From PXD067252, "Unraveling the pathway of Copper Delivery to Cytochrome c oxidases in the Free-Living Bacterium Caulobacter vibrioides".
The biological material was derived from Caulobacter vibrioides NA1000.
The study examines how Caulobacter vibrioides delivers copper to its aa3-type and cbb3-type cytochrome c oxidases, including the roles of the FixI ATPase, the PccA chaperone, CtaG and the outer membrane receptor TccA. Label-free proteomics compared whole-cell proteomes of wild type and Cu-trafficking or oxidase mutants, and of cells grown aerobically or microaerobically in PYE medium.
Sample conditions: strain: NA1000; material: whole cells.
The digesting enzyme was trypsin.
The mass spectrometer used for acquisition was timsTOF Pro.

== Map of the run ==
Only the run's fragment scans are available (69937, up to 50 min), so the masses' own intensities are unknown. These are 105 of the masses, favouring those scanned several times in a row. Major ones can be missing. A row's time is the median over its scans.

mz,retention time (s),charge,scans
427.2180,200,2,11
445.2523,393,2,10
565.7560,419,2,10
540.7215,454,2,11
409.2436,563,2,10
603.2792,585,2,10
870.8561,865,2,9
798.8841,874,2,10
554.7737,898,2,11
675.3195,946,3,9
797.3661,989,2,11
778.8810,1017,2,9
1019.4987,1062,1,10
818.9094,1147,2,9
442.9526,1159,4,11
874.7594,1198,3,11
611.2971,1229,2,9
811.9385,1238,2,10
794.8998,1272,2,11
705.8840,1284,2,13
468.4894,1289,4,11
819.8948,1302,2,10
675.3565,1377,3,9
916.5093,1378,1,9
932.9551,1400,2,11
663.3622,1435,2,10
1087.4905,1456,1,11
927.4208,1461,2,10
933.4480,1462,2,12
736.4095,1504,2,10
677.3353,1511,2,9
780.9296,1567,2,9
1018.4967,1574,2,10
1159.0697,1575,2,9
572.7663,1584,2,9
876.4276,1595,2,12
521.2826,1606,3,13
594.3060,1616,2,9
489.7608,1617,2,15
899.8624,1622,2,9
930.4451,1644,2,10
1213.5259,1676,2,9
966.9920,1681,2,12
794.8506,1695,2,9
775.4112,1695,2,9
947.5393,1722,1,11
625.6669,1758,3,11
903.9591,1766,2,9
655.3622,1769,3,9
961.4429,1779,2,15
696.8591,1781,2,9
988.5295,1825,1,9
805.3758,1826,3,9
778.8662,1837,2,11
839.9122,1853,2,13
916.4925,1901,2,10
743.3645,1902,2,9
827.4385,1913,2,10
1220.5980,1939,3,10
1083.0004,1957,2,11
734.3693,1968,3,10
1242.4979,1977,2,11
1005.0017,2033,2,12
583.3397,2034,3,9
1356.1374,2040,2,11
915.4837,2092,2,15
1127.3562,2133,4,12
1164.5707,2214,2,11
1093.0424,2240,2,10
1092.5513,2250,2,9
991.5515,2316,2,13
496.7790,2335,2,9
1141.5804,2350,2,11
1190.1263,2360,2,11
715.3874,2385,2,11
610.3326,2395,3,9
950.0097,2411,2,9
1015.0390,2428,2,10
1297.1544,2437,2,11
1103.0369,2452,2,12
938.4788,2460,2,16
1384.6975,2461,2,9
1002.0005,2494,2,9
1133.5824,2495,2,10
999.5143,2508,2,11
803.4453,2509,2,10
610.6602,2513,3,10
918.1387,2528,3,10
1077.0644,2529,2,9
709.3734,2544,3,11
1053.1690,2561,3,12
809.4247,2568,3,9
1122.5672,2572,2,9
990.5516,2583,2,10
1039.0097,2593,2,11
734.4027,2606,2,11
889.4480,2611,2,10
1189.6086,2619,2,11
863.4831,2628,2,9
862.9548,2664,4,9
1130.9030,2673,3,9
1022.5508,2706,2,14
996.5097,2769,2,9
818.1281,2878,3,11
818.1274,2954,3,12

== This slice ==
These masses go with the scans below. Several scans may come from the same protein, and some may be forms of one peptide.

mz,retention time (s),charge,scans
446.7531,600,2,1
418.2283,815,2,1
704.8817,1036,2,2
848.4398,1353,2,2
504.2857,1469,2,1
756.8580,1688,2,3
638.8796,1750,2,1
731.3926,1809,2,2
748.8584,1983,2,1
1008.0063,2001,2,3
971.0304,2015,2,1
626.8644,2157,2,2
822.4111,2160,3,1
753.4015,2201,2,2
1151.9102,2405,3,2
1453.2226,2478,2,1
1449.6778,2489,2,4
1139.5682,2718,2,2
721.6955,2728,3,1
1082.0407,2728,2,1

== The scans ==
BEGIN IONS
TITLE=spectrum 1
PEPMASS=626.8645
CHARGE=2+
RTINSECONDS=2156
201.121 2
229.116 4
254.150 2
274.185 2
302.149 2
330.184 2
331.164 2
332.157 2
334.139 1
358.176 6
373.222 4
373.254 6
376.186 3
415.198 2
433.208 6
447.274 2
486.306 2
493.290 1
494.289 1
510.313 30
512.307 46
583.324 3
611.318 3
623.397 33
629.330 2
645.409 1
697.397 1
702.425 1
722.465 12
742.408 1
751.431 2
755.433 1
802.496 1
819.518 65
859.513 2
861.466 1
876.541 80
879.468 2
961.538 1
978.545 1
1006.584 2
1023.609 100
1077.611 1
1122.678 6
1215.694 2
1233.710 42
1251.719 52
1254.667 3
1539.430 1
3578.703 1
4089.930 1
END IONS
Assignment: no reliable match
Several fragments fit a peptide of similar m/z: EVFGPVLHVVR, charge 2, m/z 626.36; its peaks: b2+ 229.12, y2+ 274.19, y3+ 373.25, b3+ 376.19, b4+ 433.21, y4+ 510.31, y5+ 623.40, b6+ 629.33, y6+ 722.47, b7+ 742.41, y7+ 819.52, y8+ 876.54, b8+ 879.47, b9+ 978.55, y9+ 1023.61, b10+ 1077.61, y10+ 1122.68

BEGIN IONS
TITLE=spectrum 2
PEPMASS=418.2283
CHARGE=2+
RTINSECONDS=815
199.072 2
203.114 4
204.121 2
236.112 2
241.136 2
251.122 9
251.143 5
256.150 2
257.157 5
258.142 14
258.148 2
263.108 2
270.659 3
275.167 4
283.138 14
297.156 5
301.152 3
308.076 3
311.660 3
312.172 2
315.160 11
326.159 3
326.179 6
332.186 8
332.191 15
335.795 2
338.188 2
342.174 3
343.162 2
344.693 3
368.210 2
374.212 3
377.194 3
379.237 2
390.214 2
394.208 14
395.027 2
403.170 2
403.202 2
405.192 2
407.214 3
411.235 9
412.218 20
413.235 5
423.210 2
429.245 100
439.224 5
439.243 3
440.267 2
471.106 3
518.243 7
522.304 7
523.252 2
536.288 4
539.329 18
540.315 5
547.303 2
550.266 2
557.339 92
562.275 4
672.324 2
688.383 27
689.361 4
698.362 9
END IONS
Assignment: FMKPGQK
Reliability: secure, 99%
Fragment annotation:
251.12 a2+
258.14 y2-NH3+
270.66 y5-NH3++
275.17 y2+
283.14 int(PGQ)
315.16 y3-NH3+
332.19 y3+
344.69 y6++
407.21 b3+
411.24 y4-H2O+
412.22 y4-NH3+
429.25 y4+
540.32 y5-NH3+
557.34 y5+
672.32 b6-NH3+
688.38 y6+

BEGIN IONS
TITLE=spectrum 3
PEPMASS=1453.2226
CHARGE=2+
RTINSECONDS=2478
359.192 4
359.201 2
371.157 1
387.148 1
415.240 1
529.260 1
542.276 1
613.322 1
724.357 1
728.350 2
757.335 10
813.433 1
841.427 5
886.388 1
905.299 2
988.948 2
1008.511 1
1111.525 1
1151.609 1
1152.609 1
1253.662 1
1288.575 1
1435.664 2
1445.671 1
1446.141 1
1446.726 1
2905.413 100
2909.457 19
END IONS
Assignment: AEIVEADIPNVTIGQEVEIQPEGDPDK
Reliability: probable, 90%
Fragment annotation:
359.19 y3+
542.28 b5+
613.32 b6+
728.35 b7+
757.34 y7+
813.43 a8+
841.43 b8+
1151.61 b11+
2905.41 precursor+

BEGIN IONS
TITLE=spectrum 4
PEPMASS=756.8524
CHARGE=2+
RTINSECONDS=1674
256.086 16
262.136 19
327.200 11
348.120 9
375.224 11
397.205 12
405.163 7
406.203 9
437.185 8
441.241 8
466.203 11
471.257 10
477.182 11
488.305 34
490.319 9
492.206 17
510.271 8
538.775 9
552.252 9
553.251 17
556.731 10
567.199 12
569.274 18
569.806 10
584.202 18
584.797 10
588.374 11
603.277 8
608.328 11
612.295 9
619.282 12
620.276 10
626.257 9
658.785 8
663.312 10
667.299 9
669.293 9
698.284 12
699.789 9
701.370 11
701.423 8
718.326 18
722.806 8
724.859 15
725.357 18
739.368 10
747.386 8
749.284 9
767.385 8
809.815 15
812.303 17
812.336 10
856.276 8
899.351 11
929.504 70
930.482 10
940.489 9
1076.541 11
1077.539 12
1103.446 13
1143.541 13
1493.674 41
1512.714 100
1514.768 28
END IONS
Assignment: ASDYM[Oxidation]GNGNVLLDK
Reliability: probable, 90%
Fragment annotation:
262.14 y2+
327.20 int(NVL)
375.22 y3+
488.31 y4+
538.78 y10++
584.20 b5+
701.42 y6+
724.86 precursor-CH4SO++
725.36 precursor-CH4SO++ isotope
929.50 y9+
1076.54 y10+
1077.54 y10+ isotope

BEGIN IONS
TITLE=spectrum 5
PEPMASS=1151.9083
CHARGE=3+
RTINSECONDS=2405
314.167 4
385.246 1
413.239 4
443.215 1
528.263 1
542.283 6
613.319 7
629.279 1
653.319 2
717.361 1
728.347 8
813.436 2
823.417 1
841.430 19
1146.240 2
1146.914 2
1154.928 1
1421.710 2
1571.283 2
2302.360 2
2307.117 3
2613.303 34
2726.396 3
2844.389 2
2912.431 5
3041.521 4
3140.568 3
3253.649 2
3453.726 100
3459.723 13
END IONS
Relative to scan 3, the neutral mass is about 548.27 Da heavier. Recurring here: that scan's b5+, b6+, b7+ and b8+.
Assignment: AEIVEADIPNVTIGQEVEIQPEGDPDKTYVGK
Reliability: probable, 90%
Fragment annotation:
314.17 b3+
385.25 a4+
413.24 b4+
542.28 b5+
613.32 b6+
653.32 y12++
728.35 b7+
813.44 a8+
823.42 b8-H2O+
841.43 b8+
1146.24 precursor-NH3+++
2613.30 y24+
2726.40 y25+
2912.43 y27+
3041.52 y28+
3140.57 y29+
3253.65 y30+
3453.73 precursor+

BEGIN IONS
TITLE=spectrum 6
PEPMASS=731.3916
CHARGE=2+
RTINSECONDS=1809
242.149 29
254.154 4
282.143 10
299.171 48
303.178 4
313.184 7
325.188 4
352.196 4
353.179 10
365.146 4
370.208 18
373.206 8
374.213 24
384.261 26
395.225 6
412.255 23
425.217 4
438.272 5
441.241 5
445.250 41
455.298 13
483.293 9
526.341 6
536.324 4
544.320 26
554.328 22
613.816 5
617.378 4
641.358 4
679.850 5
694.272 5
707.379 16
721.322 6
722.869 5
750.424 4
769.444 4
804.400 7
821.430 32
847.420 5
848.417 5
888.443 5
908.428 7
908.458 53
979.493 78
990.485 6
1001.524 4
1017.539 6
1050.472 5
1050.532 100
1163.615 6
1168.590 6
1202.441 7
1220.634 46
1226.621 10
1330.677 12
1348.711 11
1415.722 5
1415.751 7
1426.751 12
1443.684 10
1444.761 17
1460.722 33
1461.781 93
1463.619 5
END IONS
Assignment: LQGLAASNYVAAQR
Reliability: secure, 99%
Fragment annotation:
242.15 b2+
282.14 b3-NH3+
299.17 b3+
303.18 y2+
313.18 int(GLAA)
365.15 int(SNY)
370.21 int(QGLA)
374.21 y3+
384.26 a4+
395.23 b4-NH3+
412.26 b4+
445.25 y4+
455.30 a5+
483.29 b5+
536.32 b6-H2O+
544.32 y5+
554.33 b6+
641.36 b7+
707.38 y6+
804.40 y7-NH3+
821.43 y7+
908.46 y8+
979.49 y9+
1017.54 b10+
1050.53 y10+
1163.62 y11+
1220.63 y12+
1330.68 y13-H2O+
1461.78 precursor+

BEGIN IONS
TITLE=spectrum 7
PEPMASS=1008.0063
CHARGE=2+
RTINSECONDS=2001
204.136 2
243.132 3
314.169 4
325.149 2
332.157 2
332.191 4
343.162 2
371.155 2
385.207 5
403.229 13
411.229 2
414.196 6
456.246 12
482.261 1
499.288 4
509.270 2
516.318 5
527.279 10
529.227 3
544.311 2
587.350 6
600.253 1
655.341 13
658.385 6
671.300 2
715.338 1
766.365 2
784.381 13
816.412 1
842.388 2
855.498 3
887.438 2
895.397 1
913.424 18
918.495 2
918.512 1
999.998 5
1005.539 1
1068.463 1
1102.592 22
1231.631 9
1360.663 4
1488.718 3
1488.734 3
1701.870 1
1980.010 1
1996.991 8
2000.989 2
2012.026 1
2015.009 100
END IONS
Assignment: LEAAAAQEEPSPYAAIAQGK
Reliability: secure, 99%
Fragment annotation:
204.14 y2+
243.13 b2+
314.17 b3+
332.19 y3+
343.16 int(EAAA)
385.21 b4+
403.23 y4+
456.25 b5+
499.29 y5-NH3+
509.27 b6-H2O+
516.32 y5+
527.28 b6+
587.35 y6+
655.34 b7+
658.39 y7+
766.37 b8-H2O+
784.38 b8+
913.42 b9+
918.51 y9+
1005.54 y10+
1102.59 y11+
1231.63 y12+
1360.66 y13+
1488.73 y14+
1701.87 y17+
2015.01 precursor+

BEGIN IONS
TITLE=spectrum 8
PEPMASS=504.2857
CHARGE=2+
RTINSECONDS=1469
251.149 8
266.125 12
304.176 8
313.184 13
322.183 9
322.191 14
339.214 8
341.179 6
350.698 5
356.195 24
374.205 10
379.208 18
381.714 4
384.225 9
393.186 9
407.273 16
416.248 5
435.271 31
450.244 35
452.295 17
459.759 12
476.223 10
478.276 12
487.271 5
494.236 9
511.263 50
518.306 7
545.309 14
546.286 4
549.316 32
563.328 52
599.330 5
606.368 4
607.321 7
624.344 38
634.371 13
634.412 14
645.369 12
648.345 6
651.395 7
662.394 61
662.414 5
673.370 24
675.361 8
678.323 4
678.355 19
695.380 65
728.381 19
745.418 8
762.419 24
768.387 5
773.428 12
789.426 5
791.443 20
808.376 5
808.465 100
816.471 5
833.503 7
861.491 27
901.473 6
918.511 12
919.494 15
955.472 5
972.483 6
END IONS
Assignment: AQLALHQVQ
Reliability: secure, 99%
Fragment annotation:
251.15 int(LH)
266.13 int(HQ)
313.18 b3+
374.21 y3+
379.21 int(LHQ)
381.71 b7++
384.23 b4+
435.27 int(LALH)
450.24 int(ALHQ)
478.28 int(LHQV)
494.24 y4-NH3+
511.26 y4+
606.37 a6+
607.32 y5-NH3+
624.34 y5+
634.37 b6+
678.36 y6-NH3+
695.38 y6+
762.42 b7+
791.44 y7-NH3+
808.47 y7+
861.49 b8+
919.49 y8-NH3+

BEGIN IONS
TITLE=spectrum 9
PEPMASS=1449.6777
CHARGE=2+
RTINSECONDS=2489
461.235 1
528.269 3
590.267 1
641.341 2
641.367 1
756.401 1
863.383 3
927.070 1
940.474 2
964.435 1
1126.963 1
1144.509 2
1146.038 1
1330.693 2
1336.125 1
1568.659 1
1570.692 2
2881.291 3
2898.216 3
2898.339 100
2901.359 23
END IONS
Assignment: EVDALINNAGYGLPGTYDATSWEDQAK
Reliability: probable, 90%
Fragment annotation:
461.24 y4+
528.27 b5+
590.27 y5+
641.34 b6+
863.38 y7+
940.47 b9+
964.44 y8+
1568.66 y14+
2898.34 precursor+

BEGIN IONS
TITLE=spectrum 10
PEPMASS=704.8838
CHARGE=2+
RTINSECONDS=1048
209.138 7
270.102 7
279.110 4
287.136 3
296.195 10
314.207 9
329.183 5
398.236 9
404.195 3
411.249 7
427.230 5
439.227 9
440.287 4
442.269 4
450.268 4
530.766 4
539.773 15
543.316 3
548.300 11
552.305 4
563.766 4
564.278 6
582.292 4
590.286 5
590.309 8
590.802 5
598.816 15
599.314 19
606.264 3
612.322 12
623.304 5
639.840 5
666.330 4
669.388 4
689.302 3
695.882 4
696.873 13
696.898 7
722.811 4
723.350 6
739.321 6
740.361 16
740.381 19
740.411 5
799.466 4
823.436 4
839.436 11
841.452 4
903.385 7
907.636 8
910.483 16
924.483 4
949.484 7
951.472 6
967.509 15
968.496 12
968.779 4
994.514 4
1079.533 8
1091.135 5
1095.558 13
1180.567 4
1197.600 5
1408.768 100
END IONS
Assignment: LVTQGAVQSNHVR
Reliability: secure, 99%
Fragment annotation:
287.14 int(TQG)
296.20 b3-H2O+
314.21 b3+
329.18 int(VTQ)
411.25 y3+
442.27 b4+
539.77 y10-NH3++
552.31 b6-H2O+
590.29 y11-NH3++
598.82 y11++
599.31 y11++ isotope
612.32 y5+
639.84 y12-NH3++
669.39 b7+
695.88 precursor-H2O++
723.35 y6-NH3+
740.38 y6+
839.44 y7+
910.48 y8+
949.48 y9-H2O+
967.51 y9+
1095.56 y10+
1408.77 precursor+

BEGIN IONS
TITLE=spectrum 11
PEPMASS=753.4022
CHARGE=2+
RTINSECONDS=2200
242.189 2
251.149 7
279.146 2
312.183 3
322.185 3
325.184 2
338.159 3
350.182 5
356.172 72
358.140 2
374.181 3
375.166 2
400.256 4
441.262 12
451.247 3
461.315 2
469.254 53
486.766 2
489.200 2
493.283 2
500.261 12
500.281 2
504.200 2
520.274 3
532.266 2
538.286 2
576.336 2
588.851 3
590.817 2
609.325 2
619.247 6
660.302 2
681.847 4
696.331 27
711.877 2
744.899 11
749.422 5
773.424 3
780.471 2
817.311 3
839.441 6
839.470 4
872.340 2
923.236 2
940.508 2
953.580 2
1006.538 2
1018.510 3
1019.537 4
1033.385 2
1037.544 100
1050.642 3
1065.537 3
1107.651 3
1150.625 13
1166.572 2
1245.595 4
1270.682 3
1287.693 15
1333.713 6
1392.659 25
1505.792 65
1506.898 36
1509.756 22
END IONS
Assignment: FAHLPTPLEPMPR
Reliability: secure, 99%
Fragment annotation:
251.15 int(HL)
322.19 int(AHL)
338.16 b3-H2O+
356.17 b3+
358.14 int(EPM)
441.26 a4+
451.25 b4-H2O+
469.25 b4+
500.26 y4+
538.29 int(PTPLE)
744.90 precursor-NH3++
839.44 y7+
1006.54 b9+
1019.54 y9-H2O+
1037.54 y9+
1150.63 y10+
1287.69 y11+
1505.79 precursor+

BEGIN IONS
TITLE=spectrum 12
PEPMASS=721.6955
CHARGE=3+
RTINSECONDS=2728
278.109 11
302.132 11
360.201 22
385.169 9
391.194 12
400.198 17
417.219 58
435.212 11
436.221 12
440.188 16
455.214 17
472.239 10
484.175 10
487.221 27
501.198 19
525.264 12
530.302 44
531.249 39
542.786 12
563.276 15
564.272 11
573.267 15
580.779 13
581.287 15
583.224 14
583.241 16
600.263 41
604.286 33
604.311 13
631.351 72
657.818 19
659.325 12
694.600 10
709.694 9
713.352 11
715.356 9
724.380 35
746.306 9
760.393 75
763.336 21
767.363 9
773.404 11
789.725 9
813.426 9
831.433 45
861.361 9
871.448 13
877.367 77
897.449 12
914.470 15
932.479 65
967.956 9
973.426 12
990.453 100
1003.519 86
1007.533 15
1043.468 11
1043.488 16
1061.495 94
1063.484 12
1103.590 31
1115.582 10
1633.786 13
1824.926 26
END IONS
Assignment: QEENVYNLAVATAETIGAGGR
Reliability: secure, 99%
Fragment annotation:
360.20 y4+
400.20 y5-NH3+
417.22 y5+
484.18 b4-NH3+
501.20 b4+
530.30 y6+
542.79 y12-H2O++
583.24 b5-NH3+
600.26 b5+
631.35 y7+
746.31 b6-NH3+
760.39 y8+
763.34 b6+
773.40 y16-H2O++
813.43 y9-H2O+
831.43 y9+
877.37 b7+
914.47 y10-H2O+
932.48 y10+
973.43 b8-NH3+
990.45 b8+
1003.52 y11+
1043.49 b9-H2O+
1061.50 b9+
1633.79 b15+

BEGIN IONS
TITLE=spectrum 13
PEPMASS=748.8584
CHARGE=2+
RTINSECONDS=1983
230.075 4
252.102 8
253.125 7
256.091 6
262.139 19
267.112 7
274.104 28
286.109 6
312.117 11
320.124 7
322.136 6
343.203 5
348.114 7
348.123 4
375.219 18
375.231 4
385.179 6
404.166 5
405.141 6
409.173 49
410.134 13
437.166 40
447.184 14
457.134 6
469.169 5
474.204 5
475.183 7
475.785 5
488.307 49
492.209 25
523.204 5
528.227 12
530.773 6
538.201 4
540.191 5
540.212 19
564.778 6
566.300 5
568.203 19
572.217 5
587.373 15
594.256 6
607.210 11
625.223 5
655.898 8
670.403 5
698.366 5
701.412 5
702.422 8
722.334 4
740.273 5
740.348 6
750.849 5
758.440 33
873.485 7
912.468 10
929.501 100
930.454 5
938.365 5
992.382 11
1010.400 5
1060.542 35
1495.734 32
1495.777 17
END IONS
Relative to scan 4, the neutral mass is about 15.99 Da lighter. Recurring here: that scan's y2+, y3+, y4+, y6+ and y9+. Shifted by that mass, divided by the ion's charge: that scan's b5+ to 568.20, y10+ to 1060.54, y10++ to 530.77.
Assignment: ASDYMGNGNVLLDK
Reliability: secure, 99%
Fragment annotation:
256.09 b3-H2O+
262.14 y2+
274.10 b3+
375.22 y3+
385.18 int(NGNV)
409.17 a4+
410.13 int(DYM)
437.17 b4+
488.31 y4+
530.77 y10++
540.21 a5+
568.20 b5+
587.37 y5+
607.21 b6-H2O+
625.22 b6+
701.41 y6+
740.35 precursor-NH3++
758.44 y7+
912.47 y9-NH3+
929.50 y9+
992.38 b10-NH3+
1060.54 y10+

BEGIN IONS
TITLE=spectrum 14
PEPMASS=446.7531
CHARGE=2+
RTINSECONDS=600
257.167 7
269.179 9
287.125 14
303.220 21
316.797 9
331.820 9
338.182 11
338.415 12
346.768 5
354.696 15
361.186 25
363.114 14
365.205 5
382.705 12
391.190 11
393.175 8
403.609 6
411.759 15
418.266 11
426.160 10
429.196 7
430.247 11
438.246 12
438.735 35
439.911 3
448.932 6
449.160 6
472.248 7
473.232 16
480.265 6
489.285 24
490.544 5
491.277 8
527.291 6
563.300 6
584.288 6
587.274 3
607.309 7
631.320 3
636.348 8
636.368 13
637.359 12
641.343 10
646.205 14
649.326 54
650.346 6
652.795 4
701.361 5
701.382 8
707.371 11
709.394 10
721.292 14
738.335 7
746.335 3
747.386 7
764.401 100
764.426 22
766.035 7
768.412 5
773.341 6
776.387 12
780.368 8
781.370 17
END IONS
Assignment: KGAFKGER
Reliability: secure, 99%
Fragment annotation:
361.19 y3+
382.71 y7++
438.25 precursor-NH3++
472.25 y4-NH3+
489.29 y4+
636.35 y5+
701.36 b7-NH3+
707.37 y6+
747.39 y7-NH3+
764.40 y7+

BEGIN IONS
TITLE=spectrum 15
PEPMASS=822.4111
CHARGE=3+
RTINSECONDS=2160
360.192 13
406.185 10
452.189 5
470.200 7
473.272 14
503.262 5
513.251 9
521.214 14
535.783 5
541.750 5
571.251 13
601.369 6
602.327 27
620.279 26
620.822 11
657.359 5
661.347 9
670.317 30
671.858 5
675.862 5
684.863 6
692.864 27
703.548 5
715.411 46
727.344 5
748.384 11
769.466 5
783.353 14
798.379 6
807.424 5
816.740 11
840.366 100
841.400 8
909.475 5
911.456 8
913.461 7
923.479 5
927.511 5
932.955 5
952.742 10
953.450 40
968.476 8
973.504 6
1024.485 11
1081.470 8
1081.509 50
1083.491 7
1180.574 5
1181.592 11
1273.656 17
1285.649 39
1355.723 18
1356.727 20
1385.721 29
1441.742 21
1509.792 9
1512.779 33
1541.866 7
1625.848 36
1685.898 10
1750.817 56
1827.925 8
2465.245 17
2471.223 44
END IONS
Assignment: GGKPYVIPGGGSNTVGALGYVDC[Carbamidomethyl]AR
Reliability: secure, 99%
Fragment annotation:
360.19 int(PYV)
406.19 y3+
470.20 int(PGGGSN)
473.27 int(PYVI)
503.26 b5+
521.21 y4+
535.78 b12++
602.33 b6+
620.28 y5+
692.86 b15++
715.41 b7+
748.38 b17-NH3++
783.35 y6+
816.74 precursor-NH3+++
840.37 y7+
909.48 b10-NH3+
923.48 b20++
953.45 y8+
1024.49 y9+
1081.51 y10+
1180.57 y11+
1285.65 b14+
1441.74 b16+
1512.78 b17+
1625.85 b18+
1750.82 y18+
1827.93 b20-H2O+

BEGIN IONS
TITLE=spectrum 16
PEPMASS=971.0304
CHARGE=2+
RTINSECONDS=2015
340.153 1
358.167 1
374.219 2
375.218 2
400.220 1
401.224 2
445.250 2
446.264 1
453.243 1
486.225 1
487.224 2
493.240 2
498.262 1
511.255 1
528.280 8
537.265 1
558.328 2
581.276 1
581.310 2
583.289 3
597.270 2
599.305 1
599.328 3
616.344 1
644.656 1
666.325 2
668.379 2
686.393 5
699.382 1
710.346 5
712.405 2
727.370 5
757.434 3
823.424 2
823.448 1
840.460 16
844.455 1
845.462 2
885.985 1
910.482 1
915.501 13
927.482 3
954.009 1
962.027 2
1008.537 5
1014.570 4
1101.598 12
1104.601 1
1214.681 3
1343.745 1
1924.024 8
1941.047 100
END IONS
Assignment: IGTQQAQISVASAQLAQAR
Reliability: secure, 99%
Fragment annotation:
374.22 y3+
400.22 b4+
445.25 y4+
511.26 b5-NH3+
528.28 b5+
558.33 y5+
581.31 b6-H2O+
599.31 b6+
599.33 y12-NH3++
686.39 y6+
710.35 b7-NH3+
727.37 b7+
757.43 y7+
823.42 b8-NH3+
840.46 b8+
844.46 y8+
885.99 y17++
915.50 y9+
927.48 b9+
962.03 precursor-H2O++
1008.54 b10-H2O+
1014.57 y10+
1101.60 y11+
1214.68 y12+
1941.05 precursor+

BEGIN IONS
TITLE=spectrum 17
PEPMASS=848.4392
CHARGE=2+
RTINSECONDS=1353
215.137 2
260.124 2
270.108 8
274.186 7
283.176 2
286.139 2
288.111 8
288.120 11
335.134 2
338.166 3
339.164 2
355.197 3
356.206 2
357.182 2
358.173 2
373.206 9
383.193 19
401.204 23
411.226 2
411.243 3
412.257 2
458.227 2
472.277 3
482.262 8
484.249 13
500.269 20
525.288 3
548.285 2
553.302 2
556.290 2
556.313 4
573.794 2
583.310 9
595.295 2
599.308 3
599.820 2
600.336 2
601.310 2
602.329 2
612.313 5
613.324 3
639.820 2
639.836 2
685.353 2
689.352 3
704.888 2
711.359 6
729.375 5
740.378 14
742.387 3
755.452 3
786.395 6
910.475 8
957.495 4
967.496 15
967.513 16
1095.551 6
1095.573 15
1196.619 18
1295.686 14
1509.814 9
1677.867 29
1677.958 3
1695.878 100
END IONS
Relative to scan 10, this peptide measures about 287.11 Da heavier. Recurring here: scan 10's y3+, y5+, y6+, y8+, y9+ and y10+. Shifted by that mass: scan 10's b3+ to 601.31 (b6+ here), b4+ to 729.38 (b7+ here).
Assignment: ADTLVTQGAVQSNHVR
Reliability: secure, 99%
Fragment annotation:
215.14 int(TL)
260.12 a3+
270.11 b3-H2O+
274.19 y2+
288.12 b3+
358.17 int(TQGA)
373.21 a4+
383.19 b4-H2O+
401.20 b4+
411.24 y3+
472.28 a5+
482.26 b5-H2O+
484.25 y9++
500.27 b5+
525.29 y4+
548.29 y10++
583.31 b6-H2O+
595.30 y5-NH3+
601.31 b6+
612.31 y5+
639.84 y12-NH3++
704.89 y13++
711.36 b7-H2O+
729.38 b7+
740.38 y6+
786.40 b8+
910.48 y8+
967.51 y9+
1095.57 y10+
1196.62 y11+
1295.69 y12+
1509.81 y14+
1695.88 precursor+

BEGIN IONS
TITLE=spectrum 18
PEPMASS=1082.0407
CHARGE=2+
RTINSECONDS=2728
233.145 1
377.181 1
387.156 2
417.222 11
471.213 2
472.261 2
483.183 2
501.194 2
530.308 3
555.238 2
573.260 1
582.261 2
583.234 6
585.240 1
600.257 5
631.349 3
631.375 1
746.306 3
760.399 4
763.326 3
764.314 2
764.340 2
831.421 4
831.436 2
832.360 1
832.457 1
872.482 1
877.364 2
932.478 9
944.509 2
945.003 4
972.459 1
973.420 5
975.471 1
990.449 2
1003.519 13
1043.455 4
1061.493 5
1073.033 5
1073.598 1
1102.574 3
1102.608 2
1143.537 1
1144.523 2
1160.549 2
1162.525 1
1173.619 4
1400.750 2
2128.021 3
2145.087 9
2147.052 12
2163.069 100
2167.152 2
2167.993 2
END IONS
Same neutral mass as scan 12, in a different charge state and at about the same time. Shared peaks include scan 12's b9+, y5+, y6+, y7+, y8+, y9+, y10+ and y11+.
Assignment: QEENVYNLAVATAETIGAGGR
Reliability: secure, 99%
Fragment annotation:
377.18 int(NVY)
387.16 b3+
417.22 y5+
483.18 b4-H2O+
501.19 b4+
530.31 y6+
582.26 b5-H2O+
583.23 b5-NH3+
600.26 b5+
631.35 y7+
746.31 b6-NH3+
760.40 y8+
763.33 b6+
831.44 y9+
877.36 b7+
932.48 y10+
972.46 b8-H2O+
973.42 b8-NH3+
990.45 b8+
1003.52 y11+
1061.49 b9+
1073.03 precursor-H2O++
1102.57 y12+
1143.54 b10-NH3+
1160.55 b10+
1173.62 y13+
1400.75 y15+
2163.07 precursor+

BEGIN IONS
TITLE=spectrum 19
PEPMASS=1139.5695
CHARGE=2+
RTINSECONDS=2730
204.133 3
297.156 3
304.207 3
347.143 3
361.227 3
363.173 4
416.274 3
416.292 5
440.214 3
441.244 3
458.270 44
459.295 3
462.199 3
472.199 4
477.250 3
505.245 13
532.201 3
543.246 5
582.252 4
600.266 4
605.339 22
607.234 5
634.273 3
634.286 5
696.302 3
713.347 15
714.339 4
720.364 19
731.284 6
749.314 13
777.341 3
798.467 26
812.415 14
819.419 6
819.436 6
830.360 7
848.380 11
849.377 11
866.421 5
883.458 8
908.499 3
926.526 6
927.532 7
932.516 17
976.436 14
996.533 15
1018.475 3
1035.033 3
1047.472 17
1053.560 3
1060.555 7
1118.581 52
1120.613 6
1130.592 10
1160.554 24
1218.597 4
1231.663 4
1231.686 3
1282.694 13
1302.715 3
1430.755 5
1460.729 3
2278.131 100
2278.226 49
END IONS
Assignment: AAAQYEDVQAIGELVDFPSVR
Reliability: secure, 99%
Fragment annotation:
441.24 y4-NH3+
458.27 y4+
505.25 b5+
605.34 y5+
634.29 b6+
720.36 y6+
749.31 b7+
819.44 y7+
830.36 b8-H2O+
848.38 b8+
849.38 b8+ isotope
932.52 y8+
976.44 b9+
1047.47 b10+
1118.58 y10+
1160.55 b11+
1231.66 y11+
1302.72 y12+
1430.76 y13+
2278.13 precursor+
Apparently also in the isolation window: NLDEAGIVAIGAEVQPGDILVGK, charge 2, m/z 1139.62; its peaks: y2+ 204.13, b4+ 472.20, b7+ 713.35, y8+ 798.47, b8+ 812.42, y9+ 926.53, b10+ 996.53, b11+ 1053.56, y13+ 1282.69

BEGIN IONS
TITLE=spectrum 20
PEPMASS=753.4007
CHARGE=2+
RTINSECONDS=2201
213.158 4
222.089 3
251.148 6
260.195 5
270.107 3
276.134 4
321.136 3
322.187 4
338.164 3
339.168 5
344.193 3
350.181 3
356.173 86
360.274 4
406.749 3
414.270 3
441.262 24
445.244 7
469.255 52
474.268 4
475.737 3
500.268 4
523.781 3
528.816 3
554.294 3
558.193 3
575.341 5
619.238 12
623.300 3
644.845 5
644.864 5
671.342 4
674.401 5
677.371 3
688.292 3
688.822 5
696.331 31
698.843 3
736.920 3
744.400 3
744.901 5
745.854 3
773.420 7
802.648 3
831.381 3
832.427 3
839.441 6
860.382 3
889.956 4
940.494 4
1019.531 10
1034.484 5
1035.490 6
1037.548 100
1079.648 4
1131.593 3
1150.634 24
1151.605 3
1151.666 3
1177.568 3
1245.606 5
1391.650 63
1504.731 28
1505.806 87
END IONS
The same precursor as scan 11 and at about the same time. Recurring here: scan 11's b3+, b4+, y4+, y7+, y9+ and y10+.
Assignment: FAHLPTPLEPMPR
Reliability: probable, 90%
Fragment annotation:
322.19 int(AHL)
338.16 b3-H2O+
356.17 b3+
441.26 a4+
469.26 b4+
500.27 y4+
744.40 precursor-H2O++
744.90 precursor-H2O++ isotope
839.44 y7+
940.49 y8+
1019.53 y9-H2O+
1037.55 y9+
1150.63 y10+
1505.81 precursor+

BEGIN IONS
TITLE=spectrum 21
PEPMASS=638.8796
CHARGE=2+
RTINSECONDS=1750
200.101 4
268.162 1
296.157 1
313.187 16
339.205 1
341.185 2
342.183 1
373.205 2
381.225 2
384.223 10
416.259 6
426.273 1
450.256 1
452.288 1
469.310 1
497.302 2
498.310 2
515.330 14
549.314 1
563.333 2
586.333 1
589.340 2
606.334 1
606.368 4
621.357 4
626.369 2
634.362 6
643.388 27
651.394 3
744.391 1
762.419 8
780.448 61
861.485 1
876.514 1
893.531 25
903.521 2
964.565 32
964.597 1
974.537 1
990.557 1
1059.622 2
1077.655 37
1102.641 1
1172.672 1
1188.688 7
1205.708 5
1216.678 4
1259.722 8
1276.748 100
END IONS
Relative to scan 8, this peptide measures about 269.19 Da heavier. Recurring here: scan 8's b3+, b4+, b6+, b7+ and b8+. Moved by the same mass: that scan's y3+ to 643.39 (y5+ here), y4+ to 780.45 (y6+ here), y5+ to 893.53 (y7+ here), y6+ to 964.57 (y8+ here), y7+ to 1077.66 (y9+ here).
Assignment: AQLALHQVQLR
Reliability: secure, 99%
Fragment annotation:
200.10 b2+
296.16 b3-NH3+
313.19 b3+
373.21 b7-NH3++
384.22 b4+
416.26 y3+
426.27 int(QLAL)
469.31 a5+
497.30 b5+
498.31 y4-NH3+
515.33 y4+
606.37 a6+
626.37 y5-NH3+
634.36 b6+
643.39 y5+
762.42 b7+
780.45 y6+
861.49 b8+
876.51 y7-NH3+
893.53 y7+
964.57 y8+
1077.66 y9+
1102.64 b10+
1188.69 y10-NH3+
1205.71 y10+
1276.75 precursor+

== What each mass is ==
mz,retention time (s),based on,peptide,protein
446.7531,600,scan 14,KGAFKGER,D-cysteine desulfhydrase (A0A0H3CB47)
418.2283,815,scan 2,FMKPGQK,Multidrug resistance efflux pump (A0A0H3CA08)
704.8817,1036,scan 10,LVTQGAVQSNHVR,D-cysteine desulfhydrase (A0A0H3CB47)
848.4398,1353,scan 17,ADTLVTQGAVQSNHVR,D-cysteine desulfhydrase (A0A0H3CB47)
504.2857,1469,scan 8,AQLALHQVQ,Multidrug resistance efflux pump (A0A0H3CA08)
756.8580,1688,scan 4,ASDYM[Oxidation]GNGNVLLDK,D-cysteine desulfhydrase (A0A0H3CB47)
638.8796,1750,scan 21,AQLALHQVQLR,Multidrug resistance efflux pump (A0A0H3CA08)
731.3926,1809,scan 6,LQGLAASNYVAAQR,Multidrug resistance efflux pump (A0A0H3CA08)
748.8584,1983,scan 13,ASDYMGNGNVLLDK,D-cysteine desulfhydrase (A0A0H3CB47)
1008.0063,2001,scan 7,LEAAAAQEEPSPYAAIAQGK,Multidrug resistance efflux pump (A0A0H3CA08)
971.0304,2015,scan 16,IGTQQAQISVASAQLAQAR,Multidrug resistance efflux pump (A0A0H3CA08)
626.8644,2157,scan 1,unknown,-
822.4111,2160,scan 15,GGKPYVIPGGGSNTVGALGYVDC[Carbamidomethyl]AR,D-cysteine desulfhydrase (A0A0H3CB47)
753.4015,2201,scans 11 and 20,FAHLPTPLEPMPR,D-cysteine desulfhydrase (A0A0H3CB47)
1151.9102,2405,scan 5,AEIVEADIPNVTIGQEVEIQPEGDPDKTYVGK,Multidrug resistance efflux pump (A0A0H3CA08)
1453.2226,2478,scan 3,AEIVEADIPNVTIGQEVEIQPEGDPDK,Multidrug resistance efflux pump (A0A0H3CA08)
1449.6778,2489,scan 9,EVDALINNAGYGLPGTYDATSWEDQAK,hetN
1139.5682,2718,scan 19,AAAQYEDVQAIGELVDFPSVR,DUF2939 domain-containing protein (A0A0H3CA78)
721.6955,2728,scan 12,QEENVYNLAVATAETIGAGGR,D-cysteine desulfhydrase (A0A0H3CB47)
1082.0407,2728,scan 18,QEENVYNLAVATAETIGAGGR,D-cysteine desulfhydrase (A0A0H3CB47)

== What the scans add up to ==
- Scans 2, 3, 5, 6, 7, 8, 16 and 21: 8 peptides of Multidrug resistance efflux pump (CCNA_02174, A0A0H3CA08). These scans cover residues 38-57, 116-126, 135-148, 163-181, 229-260 and 308-314 of its 334 residues.
- Scans 4, 10, 11, 12, 13, 14, 15, 17, 18 and 20: 7 peptides of D-cysteine desulfhydrase (CCNA_02112, A0A0H3CB47). These scans cover residues 11-23, 64-79, 104-117, 147-171, 225-245 and 302-309 of its 333 residues.